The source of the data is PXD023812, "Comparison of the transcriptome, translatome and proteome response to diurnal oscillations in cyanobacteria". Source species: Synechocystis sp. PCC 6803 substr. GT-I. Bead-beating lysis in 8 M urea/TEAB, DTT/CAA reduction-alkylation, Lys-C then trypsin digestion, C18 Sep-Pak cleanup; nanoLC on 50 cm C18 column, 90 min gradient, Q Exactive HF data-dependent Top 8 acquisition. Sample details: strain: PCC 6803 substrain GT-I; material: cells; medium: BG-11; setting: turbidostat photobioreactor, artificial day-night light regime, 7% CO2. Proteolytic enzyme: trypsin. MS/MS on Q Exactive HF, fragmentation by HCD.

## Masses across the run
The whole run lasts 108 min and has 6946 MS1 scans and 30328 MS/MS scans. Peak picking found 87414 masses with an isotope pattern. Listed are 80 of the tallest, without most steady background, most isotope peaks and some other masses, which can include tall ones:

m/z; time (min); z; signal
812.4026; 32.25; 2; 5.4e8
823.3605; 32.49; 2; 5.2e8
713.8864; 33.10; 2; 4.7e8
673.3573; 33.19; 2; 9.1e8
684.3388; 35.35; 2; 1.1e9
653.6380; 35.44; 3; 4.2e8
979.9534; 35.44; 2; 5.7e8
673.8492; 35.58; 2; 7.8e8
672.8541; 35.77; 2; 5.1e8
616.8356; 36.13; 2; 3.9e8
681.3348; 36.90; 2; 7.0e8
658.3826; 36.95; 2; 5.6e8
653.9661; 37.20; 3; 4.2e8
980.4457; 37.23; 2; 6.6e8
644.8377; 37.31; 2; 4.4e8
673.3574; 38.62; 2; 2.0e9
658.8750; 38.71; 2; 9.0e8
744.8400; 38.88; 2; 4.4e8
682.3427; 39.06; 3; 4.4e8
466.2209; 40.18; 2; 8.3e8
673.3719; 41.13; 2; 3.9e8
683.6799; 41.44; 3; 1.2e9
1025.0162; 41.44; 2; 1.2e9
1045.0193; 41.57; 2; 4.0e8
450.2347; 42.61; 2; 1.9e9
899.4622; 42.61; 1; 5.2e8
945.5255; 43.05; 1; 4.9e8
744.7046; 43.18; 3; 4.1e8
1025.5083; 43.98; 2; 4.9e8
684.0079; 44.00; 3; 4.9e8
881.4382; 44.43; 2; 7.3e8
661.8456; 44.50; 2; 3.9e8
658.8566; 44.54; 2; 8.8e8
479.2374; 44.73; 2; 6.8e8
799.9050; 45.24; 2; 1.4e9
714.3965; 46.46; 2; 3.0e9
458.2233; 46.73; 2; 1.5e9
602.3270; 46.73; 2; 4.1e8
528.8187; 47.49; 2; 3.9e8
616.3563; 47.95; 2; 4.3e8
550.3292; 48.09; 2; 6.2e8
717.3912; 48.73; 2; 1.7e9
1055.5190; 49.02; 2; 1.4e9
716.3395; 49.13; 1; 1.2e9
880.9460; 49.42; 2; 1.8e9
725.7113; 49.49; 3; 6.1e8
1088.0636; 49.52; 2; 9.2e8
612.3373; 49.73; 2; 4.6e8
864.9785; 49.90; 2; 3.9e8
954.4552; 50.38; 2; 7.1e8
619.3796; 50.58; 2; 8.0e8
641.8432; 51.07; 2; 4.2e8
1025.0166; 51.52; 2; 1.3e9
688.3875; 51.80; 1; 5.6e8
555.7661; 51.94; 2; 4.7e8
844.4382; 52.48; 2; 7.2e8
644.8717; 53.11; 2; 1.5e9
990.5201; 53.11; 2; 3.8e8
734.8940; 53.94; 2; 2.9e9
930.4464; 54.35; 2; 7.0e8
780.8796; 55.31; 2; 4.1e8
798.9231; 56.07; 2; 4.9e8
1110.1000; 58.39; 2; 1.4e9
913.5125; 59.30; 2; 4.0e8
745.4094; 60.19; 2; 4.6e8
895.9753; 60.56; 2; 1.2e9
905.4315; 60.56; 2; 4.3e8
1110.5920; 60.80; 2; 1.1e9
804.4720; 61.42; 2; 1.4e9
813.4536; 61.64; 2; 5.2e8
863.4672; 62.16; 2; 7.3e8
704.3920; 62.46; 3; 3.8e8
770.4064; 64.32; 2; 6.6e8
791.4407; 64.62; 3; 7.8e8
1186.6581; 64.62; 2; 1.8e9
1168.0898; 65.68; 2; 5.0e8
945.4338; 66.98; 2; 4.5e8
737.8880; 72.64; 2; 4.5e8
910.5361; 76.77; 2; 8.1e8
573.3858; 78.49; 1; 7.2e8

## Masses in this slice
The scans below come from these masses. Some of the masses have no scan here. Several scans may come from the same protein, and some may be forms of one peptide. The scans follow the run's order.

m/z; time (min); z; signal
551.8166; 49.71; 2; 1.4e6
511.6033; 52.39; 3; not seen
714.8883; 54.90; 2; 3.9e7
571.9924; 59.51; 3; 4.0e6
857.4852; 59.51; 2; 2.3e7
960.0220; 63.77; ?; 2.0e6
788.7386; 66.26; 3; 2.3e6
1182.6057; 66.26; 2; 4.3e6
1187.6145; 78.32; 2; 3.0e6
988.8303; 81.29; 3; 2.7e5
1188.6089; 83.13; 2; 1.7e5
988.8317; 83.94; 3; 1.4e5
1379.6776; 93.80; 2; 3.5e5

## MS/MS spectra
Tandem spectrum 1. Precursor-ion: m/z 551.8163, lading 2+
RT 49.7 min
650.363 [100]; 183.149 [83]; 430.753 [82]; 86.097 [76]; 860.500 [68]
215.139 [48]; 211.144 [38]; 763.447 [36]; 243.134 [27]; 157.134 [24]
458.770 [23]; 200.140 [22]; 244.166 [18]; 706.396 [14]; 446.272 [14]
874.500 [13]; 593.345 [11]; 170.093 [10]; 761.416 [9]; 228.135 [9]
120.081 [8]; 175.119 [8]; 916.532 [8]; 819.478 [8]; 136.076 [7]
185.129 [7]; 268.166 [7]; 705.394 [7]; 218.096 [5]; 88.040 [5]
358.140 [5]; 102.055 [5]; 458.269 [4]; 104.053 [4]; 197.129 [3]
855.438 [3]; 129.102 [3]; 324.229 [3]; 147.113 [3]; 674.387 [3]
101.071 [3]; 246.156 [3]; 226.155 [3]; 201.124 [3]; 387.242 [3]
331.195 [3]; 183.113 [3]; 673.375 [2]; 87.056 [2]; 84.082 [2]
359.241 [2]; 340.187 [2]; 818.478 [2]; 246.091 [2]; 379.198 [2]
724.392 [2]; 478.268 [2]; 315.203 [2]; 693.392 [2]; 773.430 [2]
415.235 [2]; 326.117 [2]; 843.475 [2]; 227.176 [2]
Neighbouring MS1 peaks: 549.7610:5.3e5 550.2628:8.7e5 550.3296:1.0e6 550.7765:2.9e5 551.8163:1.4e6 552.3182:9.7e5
Peptide matches: {"LEPLGFSLAR": "99%"}
Protein: Peptide chain release factor 3 (prfC, P73473)
Peak assignments:
* 175.119 = y1+
* 246.156 = y2+
* 359.241 = y3+
* 446.272 = y4+
* 593.345 = y5+
* 650.363 = y6+
* 763.447 = y7+
* 860.500 = y8+
* 430.753 = y8++
* 243.134 = b2+
* 340.187 = b3+
* 843.475 = y8-NH3+
* 215.139 = a2+
* 183.113 = SL-H2O internal
* 183.149 = PL-CO internal
* 201.124 = SL internal
* 211.144 = PL internal
* 268.166 = PLG internal
* 415.235 = PLGF internal
* 86.097 = imm L/I
* 102.055 = imm E
* 120.081 = imm F
Likely co-fragmented peptide: ALPLLNYAPK [z=2] - y1+ 147.113, b2+ 185.129, y2+ 244.166, y3+ 315.203, y4+ 478.268, y6+ 705.394, y7+ 818.478

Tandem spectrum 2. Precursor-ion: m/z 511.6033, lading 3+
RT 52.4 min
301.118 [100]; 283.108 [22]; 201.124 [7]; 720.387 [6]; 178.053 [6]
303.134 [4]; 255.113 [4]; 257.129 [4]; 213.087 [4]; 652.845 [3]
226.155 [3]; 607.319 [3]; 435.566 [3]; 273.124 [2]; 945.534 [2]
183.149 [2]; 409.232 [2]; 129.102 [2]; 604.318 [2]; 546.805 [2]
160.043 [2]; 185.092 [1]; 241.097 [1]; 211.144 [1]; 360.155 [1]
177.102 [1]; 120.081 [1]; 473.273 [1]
Peptide matches: {"DIPDFPKPGIMFR": "90%"}
Protein: Adenine phosphoribosyltransferase (apt, P73935)
Peak assignments:
* 720.387 = y6+
* 945.534 = y8+
* 473.273 = y8++
* 546.805 = y9++
* 604.318 = y10++
* 652.845 = y11++
* 435.566 = y11+++
* 201.124 = a2+
* 120.081 = imm F

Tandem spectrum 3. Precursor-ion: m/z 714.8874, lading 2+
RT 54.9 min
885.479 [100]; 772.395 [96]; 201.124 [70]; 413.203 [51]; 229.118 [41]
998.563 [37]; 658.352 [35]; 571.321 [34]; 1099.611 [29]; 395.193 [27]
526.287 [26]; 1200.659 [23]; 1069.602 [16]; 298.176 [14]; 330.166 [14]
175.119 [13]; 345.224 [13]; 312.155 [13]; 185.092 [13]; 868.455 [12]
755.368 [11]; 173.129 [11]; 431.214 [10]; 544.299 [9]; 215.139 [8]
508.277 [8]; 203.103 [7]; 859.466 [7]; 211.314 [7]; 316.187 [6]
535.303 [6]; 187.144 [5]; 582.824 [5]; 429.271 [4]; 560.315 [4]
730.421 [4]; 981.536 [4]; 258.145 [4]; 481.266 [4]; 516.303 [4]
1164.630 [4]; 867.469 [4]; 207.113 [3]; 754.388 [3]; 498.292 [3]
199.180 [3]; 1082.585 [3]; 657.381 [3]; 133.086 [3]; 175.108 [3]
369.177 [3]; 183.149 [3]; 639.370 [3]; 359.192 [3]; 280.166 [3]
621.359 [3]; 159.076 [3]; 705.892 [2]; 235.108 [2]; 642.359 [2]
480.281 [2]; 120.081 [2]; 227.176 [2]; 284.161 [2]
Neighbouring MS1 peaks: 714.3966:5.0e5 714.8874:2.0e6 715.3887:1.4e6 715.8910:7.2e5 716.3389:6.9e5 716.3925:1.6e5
Peptide matches: {"DITTLLNSPEGLR": "99%"}
Protein: Adenine phosphoribosyltransferase (apt, P73935)
Peak assignments:
* 175.119 = y1+
* 345.224 = y3+
* 571.321 = y5+
* 658.352 = y6+
* 772.395 = y7+
* 885.479 = y8+
* 998.563 = y9+
* 1099.611 = y10+
* 1200.659 = y11+
* 229.118 = b2+
* 330.166 = b3+
* 431.214 = b4+
* 544.299 = b5+
* 657.381 = b6+
* 755.368 = y7-NH3+
* 867.469 = y8-H2O+
* 868.455 = y8-NH3+
* 981.536 = y9-NH3+
* 1082.585 = y10-NH3+
* 312.155 = b3-H2O+
* 413.203 = b4-H2O+
* 526.287 = b5-H2O+
* 639.370 = b6-H2O+
* 201.124 = a2+
* 516.303 = a5+
* 175.108 = TT-CO internal
* 185.092 = SP internal
* 187.144 = IT-CO internal
* 199.180 = LL-CO internal
* 203.103 = TT internal
* 215.139 = IT internal
* 227.176 = LL internal
* 298.176 = ITT-H2O internal
* 316.187 = ITT internal
* 429.271 = ITTL internal

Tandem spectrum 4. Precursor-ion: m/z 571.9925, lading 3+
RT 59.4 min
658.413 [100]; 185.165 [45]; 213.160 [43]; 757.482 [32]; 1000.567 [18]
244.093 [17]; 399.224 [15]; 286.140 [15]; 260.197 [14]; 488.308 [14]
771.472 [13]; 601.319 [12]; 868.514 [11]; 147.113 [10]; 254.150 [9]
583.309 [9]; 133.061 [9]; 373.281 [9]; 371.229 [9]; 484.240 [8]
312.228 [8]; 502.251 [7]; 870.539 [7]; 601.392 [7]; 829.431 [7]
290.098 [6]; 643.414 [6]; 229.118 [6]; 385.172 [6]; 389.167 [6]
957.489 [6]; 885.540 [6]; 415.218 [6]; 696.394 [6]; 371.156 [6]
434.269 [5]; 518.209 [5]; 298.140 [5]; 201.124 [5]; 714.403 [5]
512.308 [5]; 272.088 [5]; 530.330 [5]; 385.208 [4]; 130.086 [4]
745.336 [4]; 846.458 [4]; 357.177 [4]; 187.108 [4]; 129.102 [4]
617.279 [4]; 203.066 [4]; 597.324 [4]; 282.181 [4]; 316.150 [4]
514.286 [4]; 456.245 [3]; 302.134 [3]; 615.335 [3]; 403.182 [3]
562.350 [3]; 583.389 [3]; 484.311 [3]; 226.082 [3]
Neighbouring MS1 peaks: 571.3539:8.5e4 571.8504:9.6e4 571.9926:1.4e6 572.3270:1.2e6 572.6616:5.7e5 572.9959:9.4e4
Peptide matches: {"VLVSDSIDQVGIDILK": "99%"}
Protein: D-3-phosphoglycerate dehydrogenase (serA, P73821)
Peak assignments:
* 147.113 = y1+
* 260.197 = y2+
* 373.281 = y3+
* 488.308 = y4+
* 601.392 = y5+
* 658.413 = y6+
* 757.482 = y7+
* 885.540 = y8+
* 1000.567 = y9+
* 213.160 = b2+
* 312.228 = b3+
* 514.286 = b5+
* 601.319 = b6+
* 714.403 = b7+
* 829.431 = b8+
* 957.489 = b9+
* 129.102 = y1-H2O+
* 130.086 = y1-NH3+
* 868.514 = y8-NH3+
* 434.269 = y8-H2O++
* 583.309 = b6-H2O+
* 696.394 = b7-H2O+
* 185.165 = a2+
* 187.108 = VS internal
* 201.124 = SI internal
* 203.066 = SD internal
* 229.118 = ID internal
* 244.093 = DQ internal
* 272.088 = SDS-H2O internal
* 286.140 = GID internal
* 290.098 = SDS internal
* 298.140 = DSI-H2O internal
* 302.134 = VSD internal
* 316.150 = DSI internal
* 357.177 = IDQ internal
* 385.208 = VGID internal
* 389.167 = VSDS internal
* 399.224 = GIDI internal
* 403.182 = SDSI internal
* 415.218 = LVSD internal
* 456.245 = IDQV internal

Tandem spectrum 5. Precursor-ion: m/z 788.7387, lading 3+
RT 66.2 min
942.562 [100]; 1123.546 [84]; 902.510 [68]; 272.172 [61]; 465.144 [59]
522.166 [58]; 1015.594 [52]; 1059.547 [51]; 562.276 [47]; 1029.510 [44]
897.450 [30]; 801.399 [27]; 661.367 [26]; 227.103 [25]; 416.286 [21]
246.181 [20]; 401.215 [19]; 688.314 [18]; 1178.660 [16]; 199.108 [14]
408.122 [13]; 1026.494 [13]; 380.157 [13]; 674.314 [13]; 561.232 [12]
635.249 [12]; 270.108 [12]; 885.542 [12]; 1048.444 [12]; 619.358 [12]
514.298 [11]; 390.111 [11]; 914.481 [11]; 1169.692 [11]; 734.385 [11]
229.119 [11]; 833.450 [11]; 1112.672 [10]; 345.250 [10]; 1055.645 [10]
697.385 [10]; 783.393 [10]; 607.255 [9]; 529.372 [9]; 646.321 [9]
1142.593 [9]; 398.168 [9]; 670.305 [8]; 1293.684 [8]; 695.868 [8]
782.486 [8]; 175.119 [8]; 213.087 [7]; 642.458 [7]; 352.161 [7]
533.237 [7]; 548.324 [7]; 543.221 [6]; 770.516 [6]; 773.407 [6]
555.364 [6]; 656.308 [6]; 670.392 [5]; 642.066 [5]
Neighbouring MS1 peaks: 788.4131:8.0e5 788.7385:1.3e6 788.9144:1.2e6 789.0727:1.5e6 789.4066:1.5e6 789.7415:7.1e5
Peptide matches: {"TGLSEAEIIDIVPEYDAIM[Oxidation]LR": "99%"}
Protein: D-3-phosphoglycerate dehydrogenase (serA, P73821)
Peak assignments:
* 175.119 = y1+
* 548.324 = y4+
* 619.358 = y5+
* 734.385 = y6+
* 897.450 = y7+
* 1026.494 = y8+
* 1123.546 = y9+
* 562.276 = y9++
* 688.314 = b7+
* 801.399 = b8+
* 914.481 = b9+
* 1029.510 = b10+
* 1142.593 = b11+
* 555.364 = y5-CH4SO+
* 670.392 = y6-CH4SO+
* 833.450 = y7-CH4SO+
* 1059.547 = y9-CH4SO+
* 773.407 = y13-H2O++
* 670.305 = b7-H2O+
* 783.393 = b8-H2O+
Likely co-fragmented peptide: AGGPDYLLQFLEPR [z=2] - y2+ 272.172, b5+ 398.168, y3+ 401.215, y4+ 514.298, b6+ 561.232, y5+ 661.367, b7+ 674.314, y7+ 902.510, y8+ 1015.594, y9+ 1178.660, y10+ 1293.684

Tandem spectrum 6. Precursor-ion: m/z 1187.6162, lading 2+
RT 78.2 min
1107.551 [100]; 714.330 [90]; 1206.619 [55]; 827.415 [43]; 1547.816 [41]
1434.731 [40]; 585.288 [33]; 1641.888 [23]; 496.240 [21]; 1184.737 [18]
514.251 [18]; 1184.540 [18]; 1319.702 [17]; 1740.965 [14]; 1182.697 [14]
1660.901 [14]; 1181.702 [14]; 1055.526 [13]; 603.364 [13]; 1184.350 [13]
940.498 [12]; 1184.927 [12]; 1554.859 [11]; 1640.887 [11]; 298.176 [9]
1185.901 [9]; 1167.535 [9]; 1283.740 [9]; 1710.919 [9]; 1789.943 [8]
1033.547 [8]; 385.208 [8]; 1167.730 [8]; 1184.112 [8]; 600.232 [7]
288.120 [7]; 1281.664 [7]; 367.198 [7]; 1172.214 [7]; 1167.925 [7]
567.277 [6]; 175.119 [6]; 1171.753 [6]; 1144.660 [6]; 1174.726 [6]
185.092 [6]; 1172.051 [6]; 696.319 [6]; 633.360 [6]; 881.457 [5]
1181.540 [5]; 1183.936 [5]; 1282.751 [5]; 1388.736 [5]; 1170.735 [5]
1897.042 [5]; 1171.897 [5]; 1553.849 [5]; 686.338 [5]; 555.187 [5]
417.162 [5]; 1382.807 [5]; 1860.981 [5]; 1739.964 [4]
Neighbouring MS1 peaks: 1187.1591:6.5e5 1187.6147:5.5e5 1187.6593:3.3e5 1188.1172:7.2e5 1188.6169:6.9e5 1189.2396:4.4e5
Peptide matches: {"[Delta:H(2)C(2)]-TGLSEAEIIDIVPEYDAIMLR": "85%", "something else": "15%"}
Protein: D-3-phosphoglycerate dehydrogenase (serA, P73821)
Peak assignments:
* 175.119 = y1+
* 603.364 = y5+
* 881.457 = y7+
* 1107.551 = y9+
* 1206.619 = y10+
* 1319.702 = y11+
* 1434.731 = y12+
* 1547.816 = y13+
* 1660.901 = y14+
* 1789.943 = y15+
* 1860.981 = y16+
* 185.092 = b2+
* 298.176 = b3+
* 385.208 = b4+
* 514.251 = b5+
* 585.288 = b6+
* 714.330 = b7+
* 827.415 = b8+
* 940.498 = b9+
* 1055.526 = b10+
* 367.198 = b4-H2O+
* 496.240 = b5-H2O+
* 567.277 = b6-H2O+
* 696.319 = b7-H2O+
* 686.338 = a7+
* 288.120 = SEA internal
* 417.162 = SEAE internal

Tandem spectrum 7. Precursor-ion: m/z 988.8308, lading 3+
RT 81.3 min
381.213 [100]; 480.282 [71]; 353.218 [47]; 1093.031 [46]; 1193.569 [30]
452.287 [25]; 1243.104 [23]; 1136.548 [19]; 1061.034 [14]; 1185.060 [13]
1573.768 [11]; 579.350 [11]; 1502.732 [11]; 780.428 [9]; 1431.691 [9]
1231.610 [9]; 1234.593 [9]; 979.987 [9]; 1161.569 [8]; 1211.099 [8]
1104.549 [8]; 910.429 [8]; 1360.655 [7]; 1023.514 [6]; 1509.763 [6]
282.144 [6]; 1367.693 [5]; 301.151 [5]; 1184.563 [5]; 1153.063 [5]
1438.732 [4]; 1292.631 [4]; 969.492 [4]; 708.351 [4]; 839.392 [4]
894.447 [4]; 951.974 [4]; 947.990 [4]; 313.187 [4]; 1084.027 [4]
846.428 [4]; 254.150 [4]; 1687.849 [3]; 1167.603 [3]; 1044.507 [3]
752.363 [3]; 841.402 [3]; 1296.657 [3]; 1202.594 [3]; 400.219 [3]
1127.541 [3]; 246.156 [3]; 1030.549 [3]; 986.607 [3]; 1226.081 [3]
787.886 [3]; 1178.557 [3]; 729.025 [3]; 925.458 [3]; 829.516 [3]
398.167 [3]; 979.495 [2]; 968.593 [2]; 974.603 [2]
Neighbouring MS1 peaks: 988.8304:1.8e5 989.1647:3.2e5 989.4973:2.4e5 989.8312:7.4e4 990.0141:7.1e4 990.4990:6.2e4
Peptide matches: {"[Gln->pyro-Glu]-QGIVVVNSPEGNTIAAAEHALAMM[Oxidation]MALAR": "55%", "[Gln->pyro-Glu]-QGIVVVNSPEGNTIAAAEHALAMMM[Oxidation]ALAR": "45%"}
The fragments leave the site open.
Protein: D-3-phosphoglycerate dehydrogenase (serA, P73821)
Peak assignments, taking the likeliest candidate:
* 246.156 = y2+
* 708.351 = y6+
* 839.392 = y7+
* 910.429 = y8+
* 1023.514 = y9+
* 1231.610 = y11+
* 1360.655 = y12+
* 1431.691 = y13+
* 1502.732 = y14+
* 1573.768 = y15+
* 894.447 = y17++
* 979.987 = y19++
* 1044.507 = y20++
* 1093.031 = y21++
* 1136.548 = y22++
* 1193.569 = y23++
* 1243.104 = y24++
* 1292.631 = y25++
* 282.144 = b3+
* 381.213 = b4+
* 480.282 = b5+
* 579.350 = b6+
* 780.428 = b8+
* 1202.594 = b24++
* 846.428 = y8-CH4SO+
* 1030.549 = y10-CH4SO+
* 1296.657 = y12-CH4SO+
* 1367.693 = y13-CH4SO+
* 1438.732 = y14-CH4SO+
* 1509.763 = y15-CH4SO+
* 947.990 = y19-CH4SO++
* 1061.034 = y21-CH4SO++
* 1084.027 = y21-H2O++
* 1104.549 = y22-CH4SO++
* 1127.541 = y22-H2O++
* 1161.569 = y23-CH4SO++
* 1184.563 = y23-H2O++
* 1185.060 = y23-NH3++
* 1211.099 = y24-CH4SO++
* 1234.593 = y24-NH3++
* 254.150 = a3+
* 353.218 = a4+
* 452.287 = a5+
* 301.151 = VNS internal
* 313.187 = VVN internal
* 398.167 = PEGN internal
* 400.219 = VVNS internal

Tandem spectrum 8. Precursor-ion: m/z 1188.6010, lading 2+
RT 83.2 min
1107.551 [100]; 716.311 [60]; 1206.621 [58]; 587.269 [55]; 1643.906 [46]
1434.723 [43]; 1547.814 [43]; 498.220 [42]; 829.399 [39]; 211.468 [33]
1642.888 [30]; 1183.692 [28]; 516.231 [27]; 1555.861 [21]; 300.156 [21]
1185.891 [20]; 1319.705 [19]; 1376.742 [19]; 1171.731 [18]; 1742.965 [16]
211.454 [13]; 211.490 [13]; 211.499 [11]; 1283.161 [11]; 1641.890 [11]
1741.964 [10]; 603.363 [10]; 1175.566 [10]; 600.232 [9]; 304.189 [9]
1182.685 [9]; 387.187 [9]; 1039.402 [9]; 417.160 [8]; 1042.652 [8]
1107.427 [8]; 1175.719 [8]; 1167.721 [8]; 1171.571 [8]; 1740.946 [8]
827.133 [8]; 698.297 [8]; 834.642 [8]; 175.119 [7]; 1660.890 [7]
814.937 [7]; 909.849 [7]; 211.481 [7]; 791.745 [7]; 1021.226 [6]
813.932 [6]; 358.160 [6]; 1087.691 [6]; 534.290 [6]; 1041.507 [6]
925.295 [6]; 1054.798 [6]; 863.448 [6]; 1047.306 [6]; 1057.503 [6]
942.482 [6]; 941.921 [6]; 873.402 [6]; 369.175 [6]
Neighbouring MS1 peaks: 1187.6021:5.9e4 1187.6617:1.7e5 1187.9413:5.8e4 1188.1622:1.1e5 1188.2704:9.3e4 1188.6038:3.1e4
Compared with scan 6, this peptide measures about 1.97 Da heavier. The peaks in common include scan 6's y1+, y5+, y9+, y10+, y11+, y12+, y13+ and y14+. Moved by the same mass: scan 6's b4+ to 387.187, b5+ to 516.231, b6+ to 587.269, b7+ to 716.311, b8+ to 829.399.
Peptide matches: {"[Formyl]-TGLSEAEIIDIVPEYDAIMLR": "85%", "T[Formyl]GLSEAEIIDIVPEYDAIMLR": "5%"}
The fragments leave the site open.
Protein: D-3-phosphoglycerate dehydrogenase (serA, P73821)
Peak assignments, taking the likeliest candidate:
* 175.119 = y1+
* 603.363 = y5+
* 1107.551 = y9+
* 1206.621 = y10+
* 1319.705 = y11+
* 1434.723 = y12+
* 1547.814 = y13+
* 1660.890 = y14+
* 300.156 = b3+
* 387.187 = b4+
* 516.231 = b5+
* 587.269 = b6+
* 716.311 = b7+
* 829.399 = b8+
* 942.482 = b9+
* 1057.503 = b10+
* 863.448 = y7-H2O+
* 1642.888 = y14-H2O+
* 369.175 = b4-H2O+
* 498.220 = b5-H2O+
* 698.297 = b7-H2O+
* 417.160 = SEAE internal

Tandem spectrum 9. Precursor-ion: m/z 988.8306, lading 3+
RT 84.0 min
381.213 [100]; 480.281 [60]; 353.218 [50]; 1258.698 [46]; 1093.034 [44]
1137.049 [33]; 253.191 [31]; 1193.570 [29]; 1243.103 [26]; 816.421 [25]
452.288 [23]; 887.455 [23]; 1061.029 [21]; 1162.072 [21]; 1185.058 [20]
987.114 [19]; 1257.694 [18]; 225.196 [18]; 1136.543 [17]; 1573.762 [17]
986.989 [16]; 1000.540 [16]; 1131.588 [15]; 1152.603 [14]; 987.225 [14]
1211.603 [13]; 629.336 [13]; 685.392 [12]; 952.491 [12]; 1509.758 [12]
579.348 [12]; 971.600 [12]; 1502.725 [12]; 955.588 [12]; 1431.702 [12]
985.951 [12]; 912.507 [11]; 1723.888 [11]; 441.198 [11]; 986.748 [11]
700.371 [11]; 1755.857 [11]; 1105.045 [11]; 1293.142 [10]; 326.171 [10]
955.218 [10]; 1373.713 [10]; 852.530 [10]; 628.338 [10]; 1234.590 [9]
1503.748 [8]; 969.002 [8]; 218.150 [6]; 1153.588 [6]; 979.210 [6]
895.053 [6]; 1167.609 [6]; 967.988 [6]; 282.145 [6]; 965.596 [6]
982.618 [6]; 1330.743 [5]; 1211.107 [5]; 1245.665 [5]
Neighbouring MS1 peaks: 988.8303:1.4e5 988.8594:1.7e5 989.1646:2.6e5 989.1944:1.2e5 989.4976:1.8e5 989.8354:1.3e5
Peptide matches: {"[Gln->pyro-Glu]-QGIVVVNSPEGNTIAAAEHALAM[Oxidation]MMALAR": "35%", "[Gln->pyro-Glu]-QGIVVVNSPEGNTIAAAEHALAMM[Oxidation]MALAR": "25%", "[Gln->pyro-Glu]-QGIVVVNSPEGNTIAAAEHALAMMM[Oxidation]ALAR": "25%"}
The fragments leave the site open.
Protein: D-3-phosphoglycerate dehydrogenase (serA, P73821)
Peak assignments, taking the likeliest candidate:
* 1431.702 = y13+
* 1502.725 = y14+
* 1573.762 = y15+
* 1093.034 = y21++
* 1136.543 = y22++
* 1193.570 = y23++
* 1243.103 = y24++
* 282.145 = b3+
* 381.213 = b4+
* 480.281 = b5+
* 579.348 = b6+
* 1167.609 = y11-CH4SO+
* 1509.758 = y15-CH4SO+
* 1723.888 = y17-CH4SO+
* 1061.029 = y21-CH4SO++
* 1185.058 = y23-NH3++
* 1211.107 = y24-CH4SO++
* 1234.590 = y24-NH3++
* 1373.713 = b14-H2O+
* 353.218 = a4+
* 452.288 = a5+
* 1137.049 = y22++ isotope
* 1211.603 = y24-CH4SO++ isotope

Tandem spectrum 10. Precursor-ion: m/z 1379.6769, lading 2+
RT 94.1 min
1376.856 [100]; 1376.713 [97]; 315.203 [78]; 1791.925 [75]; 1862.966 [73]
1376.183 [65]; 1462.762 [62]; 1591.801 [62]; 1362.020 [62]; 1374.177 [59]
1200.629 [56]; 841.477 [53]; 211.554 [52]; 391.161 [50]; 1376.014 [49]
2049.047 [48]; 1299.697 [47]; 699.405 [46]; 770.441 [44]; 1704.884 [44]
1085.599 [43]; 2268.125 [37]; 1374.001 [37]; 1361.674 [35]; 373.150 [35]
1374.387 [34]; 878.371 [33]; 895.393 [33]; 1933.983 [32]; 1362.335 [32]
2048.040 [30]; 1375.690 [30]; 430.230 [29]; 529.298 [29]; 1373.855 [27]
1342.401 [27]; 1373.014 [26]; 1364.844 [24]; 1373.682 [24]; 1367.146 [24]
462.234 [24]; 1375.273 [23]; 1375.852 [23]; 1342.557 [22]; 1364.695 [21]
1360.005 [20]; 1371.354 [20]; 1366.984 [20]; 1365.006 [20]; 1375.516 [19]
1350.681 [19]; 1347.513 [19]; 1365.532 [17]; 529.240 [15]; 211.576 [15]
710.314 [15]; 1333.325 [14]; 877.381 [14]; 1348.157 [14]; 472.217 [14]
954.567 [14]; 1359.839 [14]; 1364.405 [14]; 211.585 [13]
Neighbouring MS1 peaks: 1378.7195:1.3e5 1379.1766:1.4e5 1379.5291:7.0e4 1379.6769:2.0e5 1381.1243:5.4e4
Peptide matches: not identified

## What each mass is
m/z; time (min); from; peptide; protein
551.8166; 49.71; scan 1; LEPLGFSLAR; prfC
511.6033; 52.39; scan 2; DIPDFPKPGIMFR; apt
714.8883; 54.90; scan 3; DITTLLNSPEGLR; apt
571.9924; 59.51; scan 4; VLVSDSIDQVGIDILK; serA
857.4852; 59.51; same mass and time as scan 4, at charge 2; VLVSDSIDQVGIDILK; serA
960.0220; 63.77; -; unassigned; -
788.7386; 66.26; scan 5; TGLSEAEIIDIVPEYDAIM[Oxidation]LR; serA
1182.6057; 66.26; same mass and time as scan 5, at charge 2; TGLSEAEIIDIVPEYDAIM[Oxidation]LR; serA
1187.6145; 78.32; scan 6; [Delta:H(2)C(2)]-TGLSEAEIIDIVPEYDAIMLR; serA
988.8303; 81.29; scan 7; [Gln->pyro-Glu]-QGIVVVNSPEGNTIAAAEHALAMM[Oxidation]MALAR (site uncertain); serA
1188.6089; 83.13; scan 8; [Formyl]-TGLSEAEIIDIVPEYDAIMLR (site uncertain); serA
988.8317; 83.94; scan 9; [Gln->pyro-Glu]-QGIVVVNSPEGNTIAAAEHALAM[Oxidation]MMALAR (site uncertain); serA
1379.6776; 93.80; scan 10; unassigned; -

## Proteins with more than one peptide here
- Scans 2 and 3: 2 peptides of Adenine phosphoribosyltransferase (apt, P73935). These scans cover residues 9-34 of its 172 residues.
- Scans 4, 5, 6, 7, 8 and 9: 3 peptides of D-3-phosphoglycerate dehydrogenase (serA, P73821). These scans cover residues 32-47, 56-76 and 113-141 of its 554 residues.